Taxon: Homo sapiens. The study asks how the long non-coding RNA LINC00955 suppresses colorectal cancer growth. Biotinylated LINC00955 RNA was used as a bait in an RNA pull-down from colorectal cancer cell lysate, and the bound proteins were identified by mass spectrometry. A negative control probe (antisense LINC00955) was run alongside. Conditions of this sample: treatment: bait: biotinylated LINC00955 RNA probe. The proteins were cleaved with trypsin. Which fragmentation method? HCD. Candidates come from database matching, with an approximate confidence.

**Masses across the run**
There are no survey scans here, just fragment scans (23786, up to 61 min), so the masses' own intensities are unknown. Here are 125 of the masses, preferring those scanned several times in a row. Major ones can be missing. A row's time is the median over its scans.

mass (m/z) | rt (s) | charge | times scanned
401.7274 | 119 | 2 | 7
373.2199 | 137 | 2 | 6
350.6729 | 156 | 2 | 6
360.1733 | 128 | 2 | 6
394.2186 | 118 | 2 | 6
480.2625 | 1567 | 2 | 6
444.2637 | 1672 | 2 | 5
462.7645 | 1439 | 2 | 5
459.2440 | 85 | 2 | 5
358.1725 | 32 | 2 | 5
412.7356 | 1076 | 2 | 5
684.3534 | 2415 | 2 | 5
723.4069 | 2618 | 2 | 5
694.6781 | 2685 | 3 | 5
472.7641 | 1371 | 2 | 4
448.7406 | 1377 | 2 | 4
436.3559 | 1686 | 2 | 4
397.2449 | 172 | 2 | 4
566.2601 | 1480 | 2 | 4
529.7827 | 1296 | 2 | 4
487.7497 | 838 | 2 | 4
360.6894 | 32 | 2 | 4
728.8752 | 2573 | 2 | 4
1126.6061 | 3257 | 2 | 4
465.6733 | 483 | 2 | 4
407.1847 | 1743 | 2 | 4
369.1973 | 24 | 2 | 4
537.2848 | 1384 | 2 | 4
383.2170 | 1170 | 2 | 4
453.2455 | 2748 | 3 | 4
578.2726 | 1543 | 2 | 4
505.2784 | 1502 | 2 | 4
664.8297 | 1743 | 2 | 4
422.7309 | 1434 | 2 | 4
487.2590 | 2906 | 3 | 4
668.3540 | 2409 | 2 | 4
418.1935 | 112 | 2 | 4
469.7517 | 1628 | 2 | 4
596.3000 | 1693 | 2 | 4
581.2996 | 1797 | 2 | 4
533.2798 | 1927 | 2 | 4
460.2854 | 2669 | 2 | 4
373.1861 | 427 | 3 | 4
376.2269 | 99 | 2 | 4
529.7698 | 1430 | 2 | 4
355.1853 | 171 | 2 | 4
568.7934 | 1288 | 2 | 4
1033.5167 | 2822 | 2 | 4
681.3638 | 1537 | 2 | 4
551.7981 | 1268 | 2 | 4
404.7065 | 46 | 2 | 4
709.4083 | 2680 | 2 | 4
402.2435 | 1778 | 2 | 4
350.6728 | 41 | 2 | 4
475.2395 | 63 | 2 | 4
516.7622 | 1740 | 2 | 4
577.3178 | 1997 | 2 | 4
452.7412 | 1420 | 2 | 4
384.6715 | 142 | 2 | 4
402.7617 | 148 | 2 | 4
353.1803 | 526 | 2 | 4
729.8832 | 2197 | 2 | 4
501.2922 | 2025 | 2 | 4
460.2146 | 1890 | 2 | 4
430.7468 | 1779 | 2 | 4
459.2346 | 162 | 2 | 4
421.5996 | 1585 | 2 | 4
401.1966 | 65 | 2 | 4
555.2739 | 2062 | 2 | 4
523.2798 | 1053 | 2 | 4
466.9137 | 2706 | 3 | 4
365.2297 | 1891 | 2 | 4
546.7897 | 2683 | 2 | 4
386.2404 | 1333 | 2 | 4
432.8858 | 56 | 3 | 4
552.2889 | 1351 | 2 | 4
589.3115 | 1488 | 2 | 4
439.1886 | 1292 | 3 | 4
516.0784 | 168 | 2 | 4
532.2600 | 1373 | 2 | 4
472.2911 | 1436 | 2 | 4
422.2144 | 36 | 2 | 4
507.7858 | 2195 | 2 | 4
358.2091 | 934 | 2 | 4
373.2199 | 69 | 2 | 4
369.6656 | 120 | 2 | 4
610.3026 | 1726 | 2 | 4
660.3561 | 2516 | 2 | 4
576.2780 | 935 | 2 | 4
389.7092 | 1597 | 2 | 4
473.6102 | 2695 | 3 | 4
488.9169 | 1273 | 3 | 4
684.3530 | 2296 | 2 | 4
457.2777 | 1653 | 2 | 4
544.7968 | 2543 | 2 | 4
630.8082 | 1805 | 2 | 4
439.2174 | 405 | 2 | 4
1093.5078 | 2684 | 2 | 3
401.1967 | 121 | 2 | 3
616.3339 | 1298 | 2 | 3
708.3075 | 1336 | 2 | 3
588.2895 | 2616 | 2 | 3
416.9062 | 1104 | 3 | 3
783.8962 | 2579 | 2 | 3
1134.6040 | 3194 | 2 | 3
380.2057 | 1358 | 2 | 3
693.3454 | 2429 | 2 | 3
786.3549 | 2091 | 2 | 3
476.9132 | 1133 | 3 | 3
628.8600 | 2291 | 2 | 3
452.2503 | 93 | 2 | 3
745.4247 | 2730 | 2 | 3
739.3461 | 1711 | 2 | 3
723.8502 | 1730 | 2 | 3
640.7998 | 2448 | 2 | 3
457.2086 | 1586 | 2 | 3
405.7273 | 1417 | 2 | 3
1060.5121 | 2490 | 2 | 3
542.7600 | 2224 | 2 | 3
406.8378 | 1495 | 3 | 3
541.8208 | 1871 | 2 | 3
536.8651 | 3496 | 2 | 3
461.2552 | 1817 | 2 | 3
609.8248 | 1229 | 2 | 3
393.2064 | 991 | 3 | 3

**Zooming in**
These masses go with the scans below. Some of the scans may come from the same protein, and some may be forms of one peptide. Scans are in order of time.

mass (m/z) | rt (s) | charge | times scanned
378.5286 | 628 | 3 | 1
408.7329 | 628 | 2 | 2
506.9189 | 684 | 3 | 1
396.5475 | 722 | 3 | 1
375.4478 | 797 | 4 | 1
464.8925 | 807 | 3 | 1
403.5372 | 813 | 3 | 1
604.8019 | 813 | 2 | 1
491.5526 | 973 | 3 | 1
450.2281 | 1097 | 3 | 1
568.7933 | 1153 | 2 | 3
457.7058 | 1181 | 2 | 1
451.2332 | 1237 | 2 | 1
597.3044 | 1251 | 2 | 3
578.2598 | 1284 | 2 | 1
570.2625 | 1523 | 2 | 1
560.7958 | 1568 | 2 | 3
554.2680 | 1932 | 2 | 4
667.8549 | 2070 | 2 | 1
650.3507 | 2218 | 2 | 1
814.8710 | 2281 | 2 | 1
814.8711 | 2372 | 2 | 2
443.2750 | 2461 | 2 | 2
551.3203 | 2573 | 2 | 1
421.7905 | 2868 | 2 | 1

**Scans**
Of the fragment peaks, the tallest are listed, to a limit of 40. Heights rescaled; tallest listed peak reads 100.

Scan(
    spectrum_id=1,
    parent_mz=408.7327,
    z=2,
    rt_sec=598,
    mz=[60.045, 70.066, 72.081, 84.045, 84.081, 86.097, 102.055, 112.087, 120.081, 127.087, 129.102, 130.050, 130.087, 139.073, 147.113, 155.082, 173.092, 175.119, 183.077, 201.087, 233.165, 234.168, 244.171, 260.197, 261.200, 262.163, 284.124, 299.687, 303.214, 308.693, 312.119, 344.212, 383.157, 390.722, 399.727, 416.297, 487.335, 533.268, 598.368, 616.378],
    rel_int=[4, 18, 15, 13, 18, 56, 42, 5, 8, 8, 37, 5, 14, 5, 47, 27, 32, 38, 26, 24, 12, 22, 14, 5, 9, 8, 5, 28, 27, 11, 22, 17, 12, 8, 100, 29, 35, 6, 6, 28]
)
Ranking:
#1 EAEALKR, 99%
Source protein: Probable ATP-dependent RNA helicase DDX23 (DDX23, Q9BUQ8) (or a close relative)
What each peak is: 84.045: E-H2O immonium; 84.081: K-NH3 immonium; 86.097: L/I immonium; 102.055: a(1); 112.087: R-NH3 immonium; 173.092: a(2); 175.119: y(1); 183.077: b(2)-H2O; 201.087: b(2); 244.171: y(4)²⁺; 299.687: y(5)-H2O²⁺; 303.214: y(2); 308.693: y(5)²⁺; 312.119: b(3)-H2O; 344.212: y(6)²⁺; 383.157: b(4)-H2O; 399.727: parent-H2O²⁺; 416.297: y(3); 487.335: y(4); 598.368: y(5)-H2O; 616.378: y(5)

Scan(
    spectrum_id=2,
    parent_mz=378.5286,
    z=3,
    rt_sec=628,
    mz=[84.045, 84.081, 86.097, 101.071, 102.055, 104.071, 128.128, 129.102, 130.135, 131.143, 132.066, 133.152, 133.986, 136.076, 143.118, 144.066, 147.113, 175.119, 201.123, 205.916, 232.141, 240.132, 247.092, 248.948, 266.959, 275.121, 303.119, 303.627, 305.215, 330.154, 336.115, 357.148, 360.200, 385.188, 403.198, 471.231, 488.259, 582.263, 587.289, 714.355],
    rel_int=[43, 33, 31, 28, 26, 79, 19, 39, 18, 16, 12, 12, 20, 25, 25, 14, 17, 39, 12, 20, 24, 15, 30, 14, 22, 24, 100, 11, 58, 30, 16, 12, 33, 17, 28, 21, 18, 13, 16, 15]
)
Ranking:
#1 QKYPEQQGR, 99%
Source protein: Retinoic acid receptor RXR-beta (RXRB, P28702)
What each peak is: 84.045: E-H2O immonium; 84.081: K-NH3 immonium; 101.071: a(1); 102.055: E immonium; 136.076: Y immonium; 175.119: y(1); 232.141: y(2); 240.132: b(2)-NH3; 360.200: y(3); 403.198: b(3)-NH3; 471.231: y(4)-NH3; 488.259: y(4); 714.355: y(6)

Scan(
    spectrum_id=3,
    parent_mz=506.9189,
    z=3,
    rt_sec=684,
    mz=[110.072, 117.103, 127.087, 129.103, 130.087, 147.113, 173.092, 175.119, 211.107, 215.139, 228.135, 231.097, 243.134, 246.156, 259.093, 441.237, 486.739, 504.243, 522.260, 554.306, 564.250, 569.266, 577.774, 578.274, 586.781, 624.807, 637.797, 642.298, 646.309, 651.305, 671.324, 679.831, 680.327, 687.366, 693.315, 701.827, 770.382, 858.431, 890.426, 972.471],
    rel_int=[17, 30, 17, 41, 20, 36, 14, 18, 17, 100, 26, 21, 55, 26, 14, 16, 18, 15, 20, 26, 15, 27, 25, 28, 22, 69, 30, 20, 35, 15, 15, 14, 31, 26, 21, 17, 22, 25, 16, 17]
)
Ranking:
#1 VQTEK(carb)EEKEEAR, 35%
#2 VQTEKEEK(carb)EEAR, 5%
#3 something else, 60%
The peaks do not settle the modification site.
Source protein: Pre-mRNA-processing factor 40 homolog A (PRPF40A, O75400), if the peptide is right
What each peak is, assuming the first: 175.119: y(1); 211.107: b(2)-NH3; 228.135: b(2); 246.156: y(2); 504.243: y(4); 522.260: y(8)-H2O²⁺; 586.781: y(9)-H2O²⁺; 637.797: y(10)-NH3²⁺; 646.309: y(10)²⁺; 701.827: y(11)-NH3²⁺; 890.426: y(7)

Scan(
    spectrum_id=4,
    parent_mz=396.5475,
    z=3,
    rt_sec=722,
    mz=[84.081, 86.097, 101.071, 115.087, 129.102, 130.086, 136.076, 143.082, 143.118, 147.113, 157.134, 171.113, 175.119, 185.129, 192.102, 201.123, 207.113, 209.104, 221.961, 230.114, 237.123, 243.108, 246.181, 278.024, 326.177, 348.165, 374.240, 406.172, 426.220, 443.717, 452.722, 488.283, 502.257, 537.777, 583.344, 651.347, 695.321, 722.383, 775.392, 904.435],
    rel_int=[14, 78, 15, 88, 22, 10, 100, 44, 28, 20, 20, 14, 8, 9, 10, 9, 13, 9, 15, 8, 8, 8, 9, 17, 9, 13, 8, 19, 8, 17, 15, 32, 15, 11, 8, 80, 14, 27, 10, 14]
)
Ranking:
#1 LAVEEDKQQK, 99%
Source protein: Calcium homeostasis endoplasmic reticulum protein (CHERP, Q8IWX8)
What each peak is: 84.081: K-NH3 immonium; 86.097: L/I immonium; 101.071: Q immonium; 129.102: y(1)-H2O; 130.086: y(1)-NH3; 147.113: y(1); 157.134: a(2); 185.129: b(2); 443.717: y(7)-H2O²⁺; 452.722: y(7)²⁺; 502.257: y(8)²⁺; 537.777: y(9)²⁺; 775.392: y(6); 904.435: y(7)

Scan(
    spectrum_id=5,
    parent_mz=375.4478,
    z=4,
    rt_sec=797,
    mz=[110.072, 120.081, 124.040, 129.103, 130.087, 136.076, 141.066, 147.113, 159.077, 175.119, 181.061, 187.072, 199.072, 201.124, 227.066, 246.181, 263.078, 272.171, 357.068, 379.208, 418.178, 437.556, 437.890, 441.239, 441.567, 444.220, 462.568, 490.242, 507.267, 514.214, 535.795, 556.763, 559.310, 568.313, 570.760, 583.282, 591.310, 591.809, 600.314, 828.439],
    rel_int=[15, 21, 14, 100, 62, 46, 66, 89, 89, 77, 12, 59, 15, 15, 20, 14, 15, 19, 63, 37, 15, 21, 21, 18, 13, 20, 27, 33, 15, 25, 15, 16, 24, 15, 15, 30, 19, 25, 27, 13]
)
Ranking:
#1 LGEENKGHQM(ox)LVK, 99%
Source protein: Calcium homeostasis endoplasmic reticulum protein (CHERP, Q8IWX8)
What each peak is: 110.072: H immonium; 129.103: y(1)-H2O; 130.087: y(1)-NH3; 147.113: y(1); 246.181: y(2); 462.568: y(12)³⁺; 535.795: y(9)²⁺; 568.313: y(10)-CH4SO²⁺; 570.760: b(10)²⁺; 591.310: y(10)-H2O²⁺; 591.809: y(10)-NH3²⁺; 600.314: y(10)²⁺; 828.439: y(7)

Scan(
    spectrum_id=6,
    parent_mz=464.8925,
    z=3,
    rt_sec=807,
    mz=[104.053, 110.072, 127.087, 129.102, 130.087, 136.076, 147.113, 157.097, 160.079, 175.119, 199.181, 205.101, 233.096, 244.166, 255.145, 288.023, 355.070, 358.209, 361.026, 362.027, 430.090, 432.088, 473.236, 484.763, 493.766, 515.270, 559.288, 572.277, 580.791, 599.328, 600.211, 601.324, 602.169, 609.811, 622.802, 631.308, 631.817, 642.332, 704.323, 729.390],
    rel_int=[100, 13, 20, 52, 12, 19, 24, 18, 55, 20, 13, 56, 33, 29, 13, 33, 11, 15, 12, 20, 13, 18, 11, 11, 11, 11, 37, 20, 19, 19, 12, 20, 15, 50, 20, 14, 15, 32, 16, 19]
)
Ranking:
#1 MTMEK(carb)QKDNPK, 75%
#2 (carb)-MTMEKQKDNPK, 5%
#3 something else, 20%
The peaks do not settle the modification site.
Source protein: Calcium homeostasis endoplasmic reticulum protein (CHERP, Q8IWX8)
What each peak is, assuming the first: 104.053: M immonium; 129.102: y(1)-H2O; 130.087: y(1)-NH3; 147.113: y(1); 205.101: a(2); 233.096: b(2); 244.166: y(2); 358.209: y(3); 473.236: y(4); 515.270: y(8)²⁺; 572.277: y(9)-NH3²⁺; 580.791: y(9)²⁺; 622.802: y(10)-NH3²⁺; 729.390: y(6)

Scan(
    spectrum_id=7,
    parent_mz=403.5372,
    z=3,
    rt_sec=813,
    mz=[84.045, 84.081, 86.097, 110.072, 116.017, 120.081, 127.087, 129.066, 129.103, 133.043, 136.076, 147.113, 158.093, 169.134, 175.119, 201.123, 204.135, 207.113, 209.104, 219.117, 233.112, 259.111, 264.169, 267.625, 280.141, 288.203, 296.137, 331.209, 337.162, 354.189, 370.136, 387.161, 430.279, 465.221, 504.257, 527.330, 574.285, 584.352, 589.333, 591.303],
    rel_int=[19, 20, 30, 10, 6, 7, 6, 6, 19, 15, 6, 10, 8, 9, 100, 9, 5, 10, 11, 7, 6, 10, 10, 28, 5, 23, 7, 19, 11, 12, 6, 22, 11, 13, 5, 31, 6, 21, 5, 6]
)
Ranking:
#1 HAAGQC(cam)GPVGVR, 99%
Source protein: Retinoic acid receptor RXR-beta (RXRB, P28702)
What each peak is: 84.045: Q-NH3 immonium; 110.072: H immonium; 129.066: int(AG); 133.043: C(cam) immonium; 158.093: y(1)-NH3; 175.119: y(1); 209.104: b(2); 233.112: b(5)²⁺; 264.169: y(5)²⁺; 280.141: b(3); 331.209: y(3); 337.162: b(4); 430.279: y(4); 465.221: b(5); 527.330: y(5); 584.352: y(6)

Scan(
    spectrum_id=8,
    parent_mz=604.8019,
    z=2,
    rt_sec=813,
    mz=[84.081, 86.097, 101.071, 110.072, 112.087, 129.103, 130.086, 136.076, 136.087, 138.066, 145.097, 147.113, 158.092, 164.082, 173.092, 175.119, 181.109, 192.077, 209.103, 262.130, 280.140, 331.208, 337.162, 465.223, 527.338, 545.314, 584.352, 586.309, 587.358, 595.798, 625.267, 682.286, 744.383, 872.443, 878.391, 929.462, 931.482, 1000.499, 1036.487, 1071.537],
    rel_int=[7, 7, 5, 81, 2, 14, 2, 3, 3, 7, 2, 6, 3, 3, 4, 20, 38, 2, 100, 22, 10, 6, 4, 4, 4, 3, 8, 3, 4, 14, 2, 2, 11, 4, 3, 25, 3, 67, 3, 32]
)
The same neutral mass as scan 7, in a different charge state and at about the same time. Recurring here: scan 7's b(2), b(3), b(4), b(5), y(1), y(3) and y(6).
Ranking:
#1 HAAGQC(cam)GPVGVR, 99%
Source protein: Retinoic acid receptor RXR-beta (RXRB, P28702)
What each peak is: 101.071: Q immonium; 110.072: H immonium; 112.087: R-NH3 immonium; 158.092: y(1)-NH3; 175.119: y(1); 181.109: a(2); 209.103: b(2); 262.130: b(3)-H2O; 280.140: b(3); 331.208: y(3); 337.162: b(4); 465.223: b(5); 584.352: y(6); 595.798: parent-H2O²⁺; 744.383: y(7); 872.443: y(8); 878.391: b(9); 929.462: y(9); 1000.499: y(10); 1071.537: y(11)

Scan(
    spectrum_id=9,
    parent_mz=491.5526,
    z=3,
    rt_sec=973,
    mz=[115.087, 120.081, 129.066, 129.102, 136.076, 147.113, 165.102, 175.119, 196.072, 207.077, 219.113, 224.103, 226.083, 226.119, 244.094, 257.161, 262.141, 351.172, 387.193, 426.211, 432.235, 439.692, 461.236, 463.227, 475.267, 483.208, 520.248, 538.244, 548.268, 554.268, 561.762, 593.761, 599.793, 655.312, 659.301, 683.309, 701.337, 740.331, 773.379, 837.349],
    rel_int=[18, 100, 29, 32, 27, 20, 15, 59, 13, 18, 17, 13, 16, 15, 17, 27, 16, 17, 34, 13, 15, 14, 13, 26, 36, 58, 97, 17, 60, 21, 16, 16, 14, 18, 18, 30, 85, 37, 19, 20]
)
Ranking:
#1 NGPEFEKM(ox)TM(ox)EK, 60%
#2 something else, 40%
Source protein: Calcium homeostasis endoplasmic reticulum protein (CHERP, Q8IWX8), if the peptide is right
What each peak is: 120.081: F immonium; 129.102: y(1)-H2O; 147.113: y(1); 538.244: y(8)²⁺; 593.761: y(9)-H2O²⁺

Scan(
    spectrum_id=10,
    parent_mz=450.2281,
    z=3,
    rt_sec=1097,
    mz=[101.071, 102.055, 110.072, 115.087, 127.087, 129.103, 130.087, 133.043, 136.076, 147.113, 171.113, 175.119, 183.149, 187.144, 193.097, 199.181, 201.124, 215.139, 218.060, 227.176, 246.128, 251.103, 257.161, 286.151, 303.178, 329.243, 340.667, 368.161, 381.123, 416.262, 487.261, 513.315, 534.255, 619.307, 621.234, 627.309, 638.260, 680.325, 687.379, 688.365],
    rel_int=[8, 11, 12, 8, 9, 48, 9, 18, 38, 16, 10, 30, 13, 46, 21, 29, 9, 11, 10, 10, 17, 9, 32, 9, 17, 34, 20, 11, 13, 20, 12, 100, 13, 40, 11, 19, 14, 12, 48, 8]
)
Ranking:
#1 C(cam)GYKEPTPIQR, 99%
Source protein: Probable ATP-dependent RNA helicase DDX23 (DDX23, Q9BUQ8)
What each peak is: 101.071: Q immonium; 102.055: E immonium; 133.043: a(1); 136.076: Y immonium; 175.119: y(1); 218.060: b(2); 257.161: y(4)²⁺; 286.151: y(2)-NH3; 303.178: y(2); 368.161: b(6)²⁺; 381.123: b(3); 416.262: y(3); 513.315: y(4); 621.234: b(5)-NH3; 638.260: b(5)

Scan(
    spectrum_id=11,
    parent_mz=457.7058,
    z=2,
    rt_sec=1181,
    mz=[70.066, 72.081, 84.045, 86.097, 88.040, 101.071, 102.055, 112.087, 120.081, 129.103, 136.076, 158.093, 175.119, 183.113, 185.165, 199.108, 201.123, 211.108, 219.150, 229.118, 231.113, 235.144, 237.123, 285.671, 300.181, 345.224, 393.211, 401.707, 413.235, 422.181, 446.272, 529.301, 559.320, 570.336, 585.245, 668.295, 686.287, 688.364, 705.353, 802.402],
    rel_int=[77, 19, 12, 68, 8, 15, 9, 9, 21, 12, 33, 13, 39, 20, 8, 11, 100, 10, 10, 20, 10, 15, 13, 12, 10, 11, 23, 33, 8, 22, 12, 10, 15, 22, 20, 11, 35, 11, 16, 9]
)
Ranking:
#1 DLTYSC(cam)R, 95%
Source protein: Retinoic acid receptor RXR-beta (RXRB, P28702)
What each peak is: 86.097: L/I immonium; 88.040: a(1); 112.087: R-NH3 immonium; 136.076: Y immonium; 158.093: y(1)-NH3; 175.119: y(1); 201.123: a(2); 211.108: b(2)-H2O; 229.118: b(2); 422.181: y(3); 585.245: y(4); 686.287: y(5)

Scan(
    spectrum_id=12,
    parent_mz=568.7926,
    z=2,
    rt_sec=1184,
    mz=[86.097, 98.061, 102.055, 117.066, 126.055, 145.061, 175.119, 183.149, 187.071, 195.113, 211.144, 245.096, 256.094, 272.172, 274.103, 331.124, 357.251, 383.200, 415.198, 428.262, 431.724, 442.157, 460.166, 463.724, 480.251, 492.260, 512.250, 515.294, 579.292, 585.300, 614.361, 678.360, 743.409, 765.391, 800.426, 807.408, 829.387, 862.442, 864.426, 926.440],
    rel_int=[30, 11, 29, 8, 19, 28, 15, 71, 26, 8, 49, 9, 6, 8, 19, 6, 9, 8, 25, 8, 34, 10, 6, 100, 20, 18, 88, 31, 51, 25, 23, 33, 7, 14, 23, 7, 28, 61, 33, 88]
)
Ranking:
#1 LPPPM(ox)PPSER, 99%
Source protein: Calcium homeostasis endoplasmic reticulum protein (CHERP, Q8IWX8)
What each peak is: 86.097: L/I immonium; 102.055: E immonium; 175.119: y(1); 183.149: a(2); 195.113: int(PP); 211.144: b(2); 245.096: int(PM(ox)); 383.200: y(7)-CH4SO²⁺; 415.198: y(7)²⁺; 431.724: y(8)-CH4SO²⁺; 463.724: y(8)²⁺; 480.251: y(9)-CH4SO²⁺; 512.250: y(9)²⁺; 585.300: y(5); 765.391: y(7)-CH4SO; 829.387: y(7); 862.442: y(8)-CH4SO; 926.440: y(8)
Likely also present: SGEGEVSGLM(ox)R (2+, m/z 569.27): 145.061: b(2); 274.103: b(3); 331.124: b(4); 460.166: b(5); 492.260: y(4); 579.292: y(5); 678.360: y(6); 807.408: y(7); 864.426: y(8)

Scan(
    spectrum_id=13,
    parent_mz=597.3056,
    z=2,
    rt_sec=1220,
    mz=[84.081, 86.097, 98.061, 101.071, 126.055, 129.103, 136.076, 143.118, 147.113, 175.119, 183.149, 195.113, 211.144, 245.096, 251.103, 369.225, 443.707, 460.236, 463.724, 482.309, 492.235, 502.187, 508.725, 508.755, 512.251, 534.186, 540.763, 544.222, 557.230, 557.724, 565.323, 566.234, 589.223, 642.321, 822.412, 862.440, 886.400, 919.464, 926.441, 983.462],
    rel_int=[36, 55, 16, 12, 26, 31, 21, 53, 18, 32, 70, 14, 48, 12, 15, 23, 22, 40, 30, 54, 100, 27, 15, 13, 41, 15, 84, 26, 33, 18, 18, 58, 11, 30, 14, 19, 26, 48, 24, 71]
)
Against scan 12, the neutral mass is about 57.03 Da heavier. Shared peaks include that scan's b(2) and y(1). Moved by the same mass, divided by the ion's charge: that scan's y(5) to 642.321, y(7)²⁺ to 443.707, y(8) to 983.462, y(8)²⁺ to 492.235, y(9)²⁺ to 540.763.
Ranking:
#1 LPPPM(ox)PPSE(cam)R, 70%
#2 something else, 30%
Source protein: Calcium homeostasis endoplasmic reticulum protein (CHERP, Q8IWX8), if the peptide is right
What each peak is: 86.097: L/I immonium; 175.119: y(1); 183.149: a(2); 195.113: int(PP); 211.144: b(2); 245.096: int(PM(ox)); 443.707: y(7)²⁺; 460.236: y(8)-CH4SO²⁺; 492.235: y(8)²⁺; 540.763: y(9)²⁺; 642.321: y(5); 822.412: y(7)-CH4SO; 919.464: y(8)-CH4SO; 983.462: y(8)

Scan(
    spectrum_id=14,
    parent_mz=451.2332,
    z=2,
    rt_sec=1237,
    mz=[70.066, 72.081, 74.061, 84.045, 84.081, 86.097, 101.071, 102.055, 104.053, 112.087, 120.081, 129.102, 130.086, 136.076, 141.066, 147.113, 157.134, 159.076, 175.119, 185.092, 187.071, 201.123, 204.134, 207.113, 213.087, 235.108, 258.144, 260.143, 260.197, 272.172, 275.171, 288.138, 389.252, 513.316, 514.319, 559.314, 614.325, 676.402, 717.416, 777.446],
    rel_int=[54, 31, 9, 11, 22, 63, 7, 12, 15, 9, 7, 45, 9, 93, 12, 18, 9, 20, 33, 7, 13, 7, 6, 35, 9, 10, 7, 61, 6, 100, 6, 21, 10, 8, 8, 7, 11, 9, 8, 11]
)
Ranking:
#1 (carb)-MIINDPR, 85%
#2 something else, 15%
Source protein: Pre-mRNA-processing factor 40 homolog A (PRPF40A, O75400)
What each peak is: 70.066: P immonium; 86.097: L/I immonium; 104.053: M immonium; 112.087: R-NH3 immonium; 175.119: y(1); 185.092: int(DP-CO); 213.087: int(DP); 260.143: a(2); 272.172: y(2); 288.138: b(2); 614.325: y(5)

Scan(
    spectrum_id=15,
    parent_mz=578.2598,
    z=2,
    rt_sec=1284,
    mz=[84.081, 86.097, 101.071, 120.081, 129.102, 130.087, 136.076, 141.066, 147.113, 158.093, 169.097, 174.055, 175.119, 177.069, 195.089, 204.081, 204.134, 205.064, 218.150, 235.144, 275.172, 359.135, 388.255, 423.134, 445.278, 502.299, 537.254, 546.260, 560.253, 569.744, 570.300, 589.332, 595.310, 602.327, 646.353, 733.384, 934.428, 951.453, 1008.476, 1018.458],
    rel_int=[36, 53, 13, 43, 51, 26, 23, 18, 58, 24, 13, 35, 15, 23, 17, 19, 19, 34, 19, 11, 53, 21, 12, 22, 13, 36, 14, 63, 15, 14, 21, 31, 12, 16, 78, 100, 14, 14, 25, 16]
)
Ranking:
#1 M(ox)GW(diox)SGSGGLGAK, 90%
Source protein: Calcium homeostasis endoplasmic reticulum protein (CHERP, Q8IWX8)
What each peak is: 84.081: K-NH3 immonium; 86.097: L/I immonium; 129.102: y(1)-H2O; 130.087: y(1)-NH3; 141.066: b(2)-CH4SO; 147.113: y(1); 177.069: a(2); 205.064: b(2); 218.150: y(2); 275.172: y(3); 359.135: b(3)-CH4SO; 388.255: y(4); 423.134: b(3); 445.278: y(5); 502.299: y(6); 546.260: parent-CH4SO²⁺; 569.744: parent-NH3²⁺; 589.332: y(7); 646.353: y(8); 733.384: y(9); 934.428: y(10)-NH3; 951.453: y(10); 1008.476: y(11)

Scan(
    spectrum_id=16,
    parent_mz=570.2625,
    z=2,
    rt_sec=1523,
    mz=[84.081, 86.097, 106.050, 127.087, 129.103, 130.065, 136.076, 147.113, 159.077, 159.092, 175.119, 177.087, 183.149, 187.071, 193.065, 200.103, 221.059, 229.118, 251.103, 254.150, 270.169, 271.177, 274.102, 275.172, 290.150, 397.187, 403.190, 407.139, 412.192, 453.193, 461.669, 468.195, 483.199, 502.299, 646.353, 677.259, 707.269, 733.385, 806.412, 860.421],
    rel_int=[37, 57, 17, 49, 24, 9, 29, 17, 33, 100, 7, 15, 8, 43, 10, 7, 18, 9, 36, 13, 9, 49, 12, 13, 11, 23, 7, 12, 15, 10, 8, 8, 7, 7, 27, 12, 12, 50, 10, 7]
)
Against scan 15, this peptide measures about 15.99 Da lighter. Shared peaks include that scan's y(1), y(3), y(6), y(8) and y(9). Shifted by that mass: that scan's b(3) to 407.139.
Ranking:
#1 M(diox)GWSGSGGLGAK, 80%
#2 MGW(diox)SGSGGLGAK, 10%
#3 something else, 10%
The peaks do not settle the modification site.
Source protein: Calcium homeostasis endoplasmic reticulum protein (CHERP, Q8IWX8)
What each peak is, assuming the first: 84.081: K-NH3 immonium; 86.097: L/I immonium; 129.103: y(1)-H2O; 147.113: y(1); 159.092: W immonium; 193.065: a(2); 221.059: b(2); 275.172: y(3); 407.139: b(3); 502.299: y(6); 646.353: y(8); 733.385: y(9)

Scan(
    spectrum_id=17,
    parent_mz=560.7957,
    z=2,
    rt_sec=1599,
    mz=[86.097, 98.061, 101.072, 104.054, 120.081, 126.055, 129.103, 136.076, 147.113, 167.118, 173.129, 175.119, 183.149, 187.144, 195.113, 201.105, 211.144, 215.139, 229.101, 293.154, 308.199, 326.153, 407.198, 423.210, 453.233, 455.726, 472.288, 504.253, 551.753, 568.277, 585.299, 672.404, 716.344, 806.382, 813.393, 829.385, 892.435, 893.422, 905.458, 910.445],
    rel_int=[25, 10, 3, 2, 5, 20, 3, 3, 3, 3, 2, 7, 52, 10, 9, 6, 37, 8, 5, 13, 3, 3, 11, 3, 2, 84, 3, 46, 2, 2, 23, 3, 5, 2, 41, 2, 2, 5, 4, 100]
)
Compared with scan 12, this peptide measures about 15.99 Da lighter. Shared peaks include scan 12's b(2), y(1) and y(5). Moved by the same mass, divided by the ion's charge: that scan's y(7) to 813.393, y(7)²⁺ to 407.198, y(8) to 910.445, y(8)²⁺ to 455.726, y(9)²⁺ to 504.253.
Ranking:
#1 LPPPMPPSER, 99%
Source protein: Calcium homeostasis endoplasmic reticulum protein (CHERP, Q8IWX8)
What each peak is: 86.097: L/I immonium; 104.054: M immonium; 167.118: int(PP-CO); 175.119: y(1); 183.149: a(2); 195.113: int(PP); 201.105: int(PM-CO); 211.144: b(2); 229.101: int(PM); 293.154: y(5)²⁺; 308.199: b(3); 326.153: int(PPM); 407.198: y(7)²⁺; 423.210: int(PPPM); 455.726: y(8)²⁺; 504.253: y(9)²⁺; 568.277: y(5)-NH3; 585.299: y(5); 716.344: y(6); 813.393: y(7); 892.435: y(8)-H2O; 893.422: y(8)-NH3; 910.445: y(8)

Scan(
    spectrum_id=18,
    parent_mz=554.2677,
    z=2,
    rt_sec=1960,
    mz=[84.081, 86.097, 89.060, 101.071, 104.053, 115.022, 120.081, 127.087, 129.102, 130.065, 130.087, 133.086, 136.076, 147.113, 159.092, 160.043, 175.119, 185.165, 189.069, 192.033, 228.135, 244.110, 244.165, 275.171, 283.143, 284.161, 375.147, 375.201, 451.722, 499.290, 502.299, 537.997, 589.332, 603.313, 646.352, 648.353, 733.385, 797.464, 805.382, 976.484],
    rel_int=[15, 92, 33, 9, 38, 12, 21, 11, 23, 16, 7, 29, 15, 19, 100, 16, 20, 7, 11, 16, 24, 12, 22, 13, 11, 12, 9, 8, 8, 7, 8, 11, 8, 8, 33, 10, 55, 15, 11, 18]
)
Compared with scan 15, the neutral mass is about 47.98 Da lighter. Shared peaks include scan 15's y(1), y(3), y(6), y(7), y(8) and y(9). Moved by the same mass: that scan's b(3) to 375.147.
Ranking:
#1 MGWSGSGGLGAK, 99%
Source protein: Calcium homeostasis endoplasmic reticulum protein (CHERP, Q8IWX8)
What each peak is: 84.081: K-NH3 immonium; 86.097: L/I immonium; 104.053: M immonium; 129.102: y(1)-H2O; 130.087: y(1)-NH3; 147.113: y(1); 159.092: W immonium; 189.069: b(2); 228.135: int(GGL); 244.110: int(GW); 275.171: y(3); 375.147: b(3); 451.722: y(10)-NH3²⁺; 502.299: y(6); 589.332: y(7); 646.352: y(8); 733.385: y(9); 976.484: y(11)

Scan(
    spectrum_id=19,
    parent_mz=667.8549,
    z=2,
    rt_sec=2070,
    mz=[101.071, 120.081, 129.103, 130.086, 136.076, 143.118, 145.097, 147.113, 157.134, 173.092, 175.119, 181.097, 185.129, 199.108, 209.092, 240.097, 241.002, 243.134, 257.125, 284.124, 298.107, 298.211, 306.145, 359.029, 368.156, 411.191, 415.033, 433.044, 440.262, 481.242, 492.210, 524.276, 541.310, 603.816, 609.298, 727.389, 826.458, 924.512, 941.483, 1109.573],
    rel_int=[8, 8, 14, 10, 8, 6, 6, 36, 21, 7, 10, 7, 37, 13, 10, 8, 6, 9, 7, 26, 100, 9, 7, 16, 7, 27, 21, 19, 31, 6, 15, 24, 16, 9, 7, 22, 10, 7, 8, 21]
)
Ranking:
#1 LALEQQQLIC(triox)K, 90%
Source protein: Calcium homeostasis endoplasmic reticulum protein (CHERP, Q8IWX8)
What each peak is: 101.071: Q immonium; 129.103: y(1)-H2O; 130.086: y(1)-NH3; 147.113: y(1); 157.134: a(2); 185.129: b(2); 243.134: int(LE); 257.125: int(QQ); 298.107: y(2); 298.211: b(3); 411.191: y(3); 524.276: y(4); 924.512: b(8)

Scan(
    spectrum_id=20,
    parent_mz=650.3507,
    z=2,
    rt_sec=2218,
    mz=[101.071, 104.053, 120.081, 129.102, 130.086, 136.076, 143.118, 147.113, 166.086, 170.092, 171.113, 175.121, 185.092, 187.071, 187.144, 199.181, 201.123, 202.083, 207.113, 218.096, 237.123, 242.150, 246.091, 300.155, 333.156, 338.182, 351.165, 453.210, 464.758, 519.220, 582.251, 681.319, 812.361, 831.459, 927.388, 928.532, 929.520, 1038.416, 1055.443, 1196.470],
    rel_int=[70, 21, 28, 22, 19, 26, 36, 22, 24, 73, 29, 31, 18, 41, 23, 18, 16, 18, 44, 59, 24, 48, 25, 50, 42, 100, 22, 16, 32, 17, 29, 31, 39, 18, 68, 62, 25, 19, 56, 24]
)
Ranking:
#1 GLSNPSEVEVLR, 90%
Source protein: Retinoic acid receptor RXR-beta (RXRB, P28702)
What each peak is: 143.118: a(2); 171.113: b(2); 175.121: y(1); 464.758: y(8)²⁺; 831.459: y(7)
Likely also present: NMQDMVEDYR (2+, m/z 650.77): 246.091: b(2); 338.182: y(2); 453.210: y(3); 582.251: y(4); 681.319: y(5); 812.361: y(6); 927.388: y(7); 1055.443: y(8)

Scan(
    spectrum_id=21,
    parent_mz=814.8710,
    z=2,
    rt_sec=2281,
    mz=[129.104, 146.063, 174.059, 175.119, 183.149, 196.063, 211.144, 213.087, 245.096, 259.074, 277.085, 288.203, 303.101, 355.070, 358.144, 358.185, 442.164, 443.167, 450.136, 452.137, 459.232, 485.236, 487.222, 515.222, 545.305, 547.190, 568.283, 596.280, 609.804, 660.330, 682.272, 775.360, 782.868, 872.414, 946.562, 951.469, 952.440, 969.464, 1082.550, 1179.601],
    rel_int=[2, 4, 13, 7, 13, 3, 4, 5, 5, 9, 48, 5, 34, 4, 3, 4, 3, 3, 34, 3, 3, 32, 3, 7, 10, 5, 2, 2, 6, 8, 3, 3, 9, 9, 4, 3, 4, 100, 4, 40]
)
Ranking:
#1 (ac)-MEM(ox)PLPPDDQELR, 99%
Source protein: Calcium homeostasis endoplasmic reticulum protein (CHERP, Q8IWX8)
What each peak is: 146.063: a(1); 174.059: b(1); 175.119: y(1); 183.149: int(PL-CO); 211.144: int(PL); 213.087: int(PD); 245.096: int(M(ox)P); 259.074: int(EM(ox)-H2O); 277.085: int(EM(ox)); 288.203: y(2); 303.101: b(2); 450.136: b(3); 485.236: y(8)²⁺; 487.222: int(EM(ox)PL); 545.305: y(4); 547.190: b(4); 596.280: b(5)-CH4SO; 660.330: y(5); 682.272: int(PPDDQE); 775.360: y(6); 782.868: parent-CH4SO²⁺; 872.414: y(7); 952.440: y(8)-NH3; 969.464: y(8); 1082.550: y(9); 1179.601: y(10)

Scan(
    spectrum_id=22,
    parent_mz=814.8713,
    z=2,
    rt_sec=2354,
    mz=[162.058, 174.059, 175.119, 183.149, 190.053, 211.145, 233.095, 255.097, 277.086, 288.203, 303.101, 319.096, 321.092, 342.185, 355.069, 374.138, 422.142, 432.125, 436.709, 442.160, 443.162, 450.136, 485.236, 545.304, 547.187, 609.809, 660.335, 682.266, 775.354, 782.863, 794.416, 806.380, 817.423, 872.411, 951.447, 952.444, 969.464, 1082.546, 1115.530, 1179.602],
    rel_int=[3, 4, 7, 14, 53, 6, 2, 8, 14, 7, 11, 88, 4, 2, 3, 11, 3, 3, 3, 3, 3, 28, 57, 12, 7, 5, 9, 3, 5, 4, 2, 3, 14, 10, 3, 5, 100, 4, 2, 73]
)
The same precursor as scan 21. A modification may sit on another residue here, which would move the fragments between the two sites. The peaks in common include scan 21's y(4), y(5), y(6), y(7), y(8), y(8)²⁺, y(9) and y(10).
Ranking:
#1 (ac)-M(ox)EMPLPPDDQELR, 90%
#2 (ac)-MEM(ox)PLPPDDQELR, 10%
The peaks do not settle the modification site.
Source protein: Calcium homeostasis endoplasmic reticulum protein (CHERP, Q8IWX8)
What each peak is, assuming the first: 162.058: a(1); 175.119: y(1); 183.149: int(PL-CO); 190.053: b(1); 211.145: int(PL); 255.097: b(2)-CH4SO; 288.203: y(2); 319.096: b(2); 342.185: int(MPL); 422.142: a(3); 432.125: b(3)-H2O; 436.709: y(7)²⁺; 450.136: b(3); 485.236: y(8)²⁺; 545.304: y(4); 547.187: b(4); 660.335: y(5); 682.266: int(PPDDQE); 775.354: y(6); 872.411: y(7); 951.447: y(8)-H2O; 952.444: y(8)-NH3; 969.464: y(8); 1082.546: y(9); 1179.602: y(10)

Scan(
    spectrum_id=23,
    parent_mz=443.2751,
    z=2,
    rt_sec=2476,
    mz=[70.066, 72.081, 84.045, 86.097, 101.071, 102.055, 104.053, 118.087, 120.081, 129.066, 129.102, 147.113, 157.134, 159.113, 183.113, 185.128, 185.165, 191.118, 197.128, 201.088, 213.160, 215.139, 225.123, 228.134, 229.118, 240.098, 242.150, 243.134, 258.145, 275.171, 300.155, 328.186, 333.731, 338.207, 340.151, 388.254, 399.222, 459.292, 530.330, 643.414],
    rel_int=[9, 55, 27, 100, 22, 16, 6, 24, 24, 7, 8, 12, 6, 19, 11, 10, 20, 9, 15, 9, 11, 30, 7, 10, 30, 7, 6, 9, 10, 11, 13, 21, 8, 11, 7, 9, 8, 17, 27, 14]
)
Ranking:
#1 ELLAALQK, 99%
Source protein: Calcium homeostasis endoplasmic reticulum protein (CHERP, Q8IWX8)
What each peak is: 84.045: E-H2O immonium; 86.097: L/I immonium; 101.071: Q immonium; 102.055: a(1); 129.102: y(1)-H2O; 147.113: y(1); 157.134: int(LA-CO); 185.128: int(LA); 215.139: a(2); 225.123: b(2)-H2O; 242.150: int(LQ); 243.134: b(2); 258.145: y(2)-NH3; 275.171: y(2); 338.207: b(3)-H2O; 388.254: y(3); 459.292: y(4); 530.330: y(5); 643.414: y(6)

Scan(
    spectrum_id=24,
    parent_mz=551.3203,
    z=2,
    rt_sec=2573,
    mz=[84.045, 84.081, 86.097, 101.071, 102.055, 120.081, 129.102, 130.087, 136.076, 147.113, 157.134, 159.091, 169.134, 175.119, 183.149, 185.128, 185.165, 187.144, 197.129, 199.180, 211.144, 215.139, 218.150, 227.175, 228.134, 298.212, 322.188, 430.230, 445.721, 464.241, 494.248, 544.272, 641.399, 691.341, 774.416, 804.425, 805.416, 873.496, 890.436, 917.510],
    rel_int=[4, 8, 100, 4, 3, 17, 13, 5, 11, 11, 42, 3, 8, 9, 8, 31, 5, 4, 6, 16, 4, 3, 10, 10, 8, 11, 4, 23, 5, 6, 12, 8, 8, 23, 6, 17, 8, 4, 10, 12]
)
Ranking:
#1 AIILFNPDAK, 99%
Source protein: Retinoic acid receptor RXR-beta (RXRB, P28702)
What each peak is: 84.081: K-NH3 immonium; 86.097: L/I immonium; 120.081: F immonium; 129.102: y(1)-H2O; 130.087: y(1)-NH3; 147.113: y(1); 157.134: a(2); 185.128: b(2); 199.180: int(II-CO); 218.150: y(2); 227.175: int(II); 298.212: b(3); 430.230: y(4); 544.272: y(5); 691.341: y(6); 804.425: y(7); 917.510: y(8)

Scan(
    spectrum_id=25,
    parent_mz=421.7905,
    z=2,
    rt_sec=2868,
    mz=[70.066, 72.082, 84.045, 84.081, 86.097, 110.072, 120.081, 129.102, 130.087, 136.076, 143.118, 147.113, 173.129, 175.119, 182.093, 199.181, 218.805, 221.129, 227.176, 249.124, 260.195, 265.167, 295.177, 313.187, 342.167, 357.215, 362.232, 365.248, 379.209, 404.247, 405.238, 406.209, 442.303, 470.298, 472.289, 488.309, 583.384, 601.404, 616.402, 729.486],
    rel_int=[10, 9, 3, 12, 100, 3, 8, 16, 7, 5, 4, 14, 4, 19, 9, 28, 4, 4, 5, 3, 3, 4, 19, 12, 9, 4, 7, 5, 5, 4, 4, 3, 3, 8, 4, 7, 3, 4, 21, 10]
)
Ranking:
#1 IIKDILK, 98%
Source protein: Pre-mRNA-processing factor 40 homolog A (PRPF40A, O75400) (or a close relative)
What each peak is: 84.081: K-NH3 immonium; 86.097: L/I immonium; 129.102: y(1)-H2O; 130.087: y(1)-NH3; 147.113: y(1); 199.181: a(2); 227.176: b(2); 260.195: y(2); 357.215: int(IKD); 365.248: y(6)²⁺; 442.303: a(4); 470.298: b(4); 488.309: y(4); 583.384: b(5); 616.402: y(5); 729.486: y(6)

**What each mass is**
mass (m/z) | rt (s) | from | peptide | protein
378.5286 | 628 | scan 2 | QKYPEQQGR | RXRB
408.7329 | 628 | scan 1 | EAEALKR | DDX23 (or a close relative)
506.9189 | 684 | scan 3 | VQTEK(carb)EEKEEAR (only a guess) | PRPF40A, if the peptide is right
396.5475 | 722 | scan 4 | LAVEEDKQQK | CHERP
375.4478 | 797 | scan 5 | LGEENKGHQM(ox)LVK | CHERP
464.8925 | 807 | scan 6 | MTMEK(carb)QKDNPK (site uncertain) | CHERP
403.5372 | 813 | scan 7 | HAAGQC(cam)GPVGVR | RXRB
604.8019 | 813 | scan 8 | HAAGQC(cam)GPVGVR | RXRB
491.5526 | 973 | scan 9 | NGPEFEKM(ox)TM(ox)EK (uncertain) | CHERP, if the peptide is right
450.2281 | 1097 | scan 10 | C(cam)GYKEPTPIQR | DDX23
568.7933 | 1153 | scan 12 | LPPPM(ox)PPSER | CHERP
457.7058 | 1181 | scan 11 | DLTYSC(cam)R | RXRB
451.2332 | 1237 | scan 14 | (carb)-MIINDPR | PRPF40A
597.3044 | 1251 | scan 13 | LPPPM(ox)PPSE(cam)R (uncertain) | CHERP, if the peptide is right
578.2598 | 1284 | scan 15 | M(ox)GW(diox)SGSGGLGAK | CHERP
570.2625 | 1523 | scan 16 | M(diox)GWSGSGGLGAK (site uncertain) | CHERP
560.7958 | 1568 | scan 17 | LPPPMPPSER | CHERP
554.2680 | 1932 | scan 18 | MGWSGSGGLGAK | CHERP
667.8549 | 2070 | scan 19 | LALEQQQLIC(triox)K | CHERP
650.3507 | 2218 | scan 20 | GLSNPSEVEVLR | RXRB
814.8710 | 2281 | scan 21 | (ac)-MEM(ox)PLPPDDQELR | CHERP
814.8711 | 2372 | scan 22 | (ac)-M(ox)EMPLPPDDQELR (site uncertain) | CHERP
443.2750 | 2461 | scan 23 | ELLAALQK | CHERP
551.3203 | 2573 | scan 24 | AIILFNPDAK | RXRB
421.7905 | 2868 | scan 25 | IIKDILK | PRPF40A (or a close relative)

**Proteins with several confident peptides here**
- Scans 1 and 10: 2 peptides of Probable ATP-dependent RNA helicase DDX23 (DDX23, Q9BUQ8). These scans cover residues 170-176 and 409-419 of its 820 residues. 1 of the peptides could also come from a close relative.
- Scans 2, 7, 8, 11, 20 and 24: 5 peptides of Retinoic acid receptor RXR-beta (RXRB, P28702). These scans cover residues 14-25, 236-242, 443-464 and 477-485 of its 533 residues.
- Scans 4, 5, 6, 12, 15, 16, 17, 18, 19, 21, 22 and 23: 8 peptides of Calcium homeostasis endoplasmic reticulum protein (CHERP, Q8IWX8). These scans cover residues 1-13, 33-43, 60-70, 232-239, 250-259, 676-685 and 839-863 of its 916 residues. Scans 9 and 13 may belong here too.
- Scans 14 and 25: 2 peptides of Pre-mRNA-processing factor 40 homolog A (PRPF40A, O75400). These scans cover residues 421-427 and 678-684 of its 957 residues. 1 of the peptides could also come from a close relative. Scan 3 may belong here too.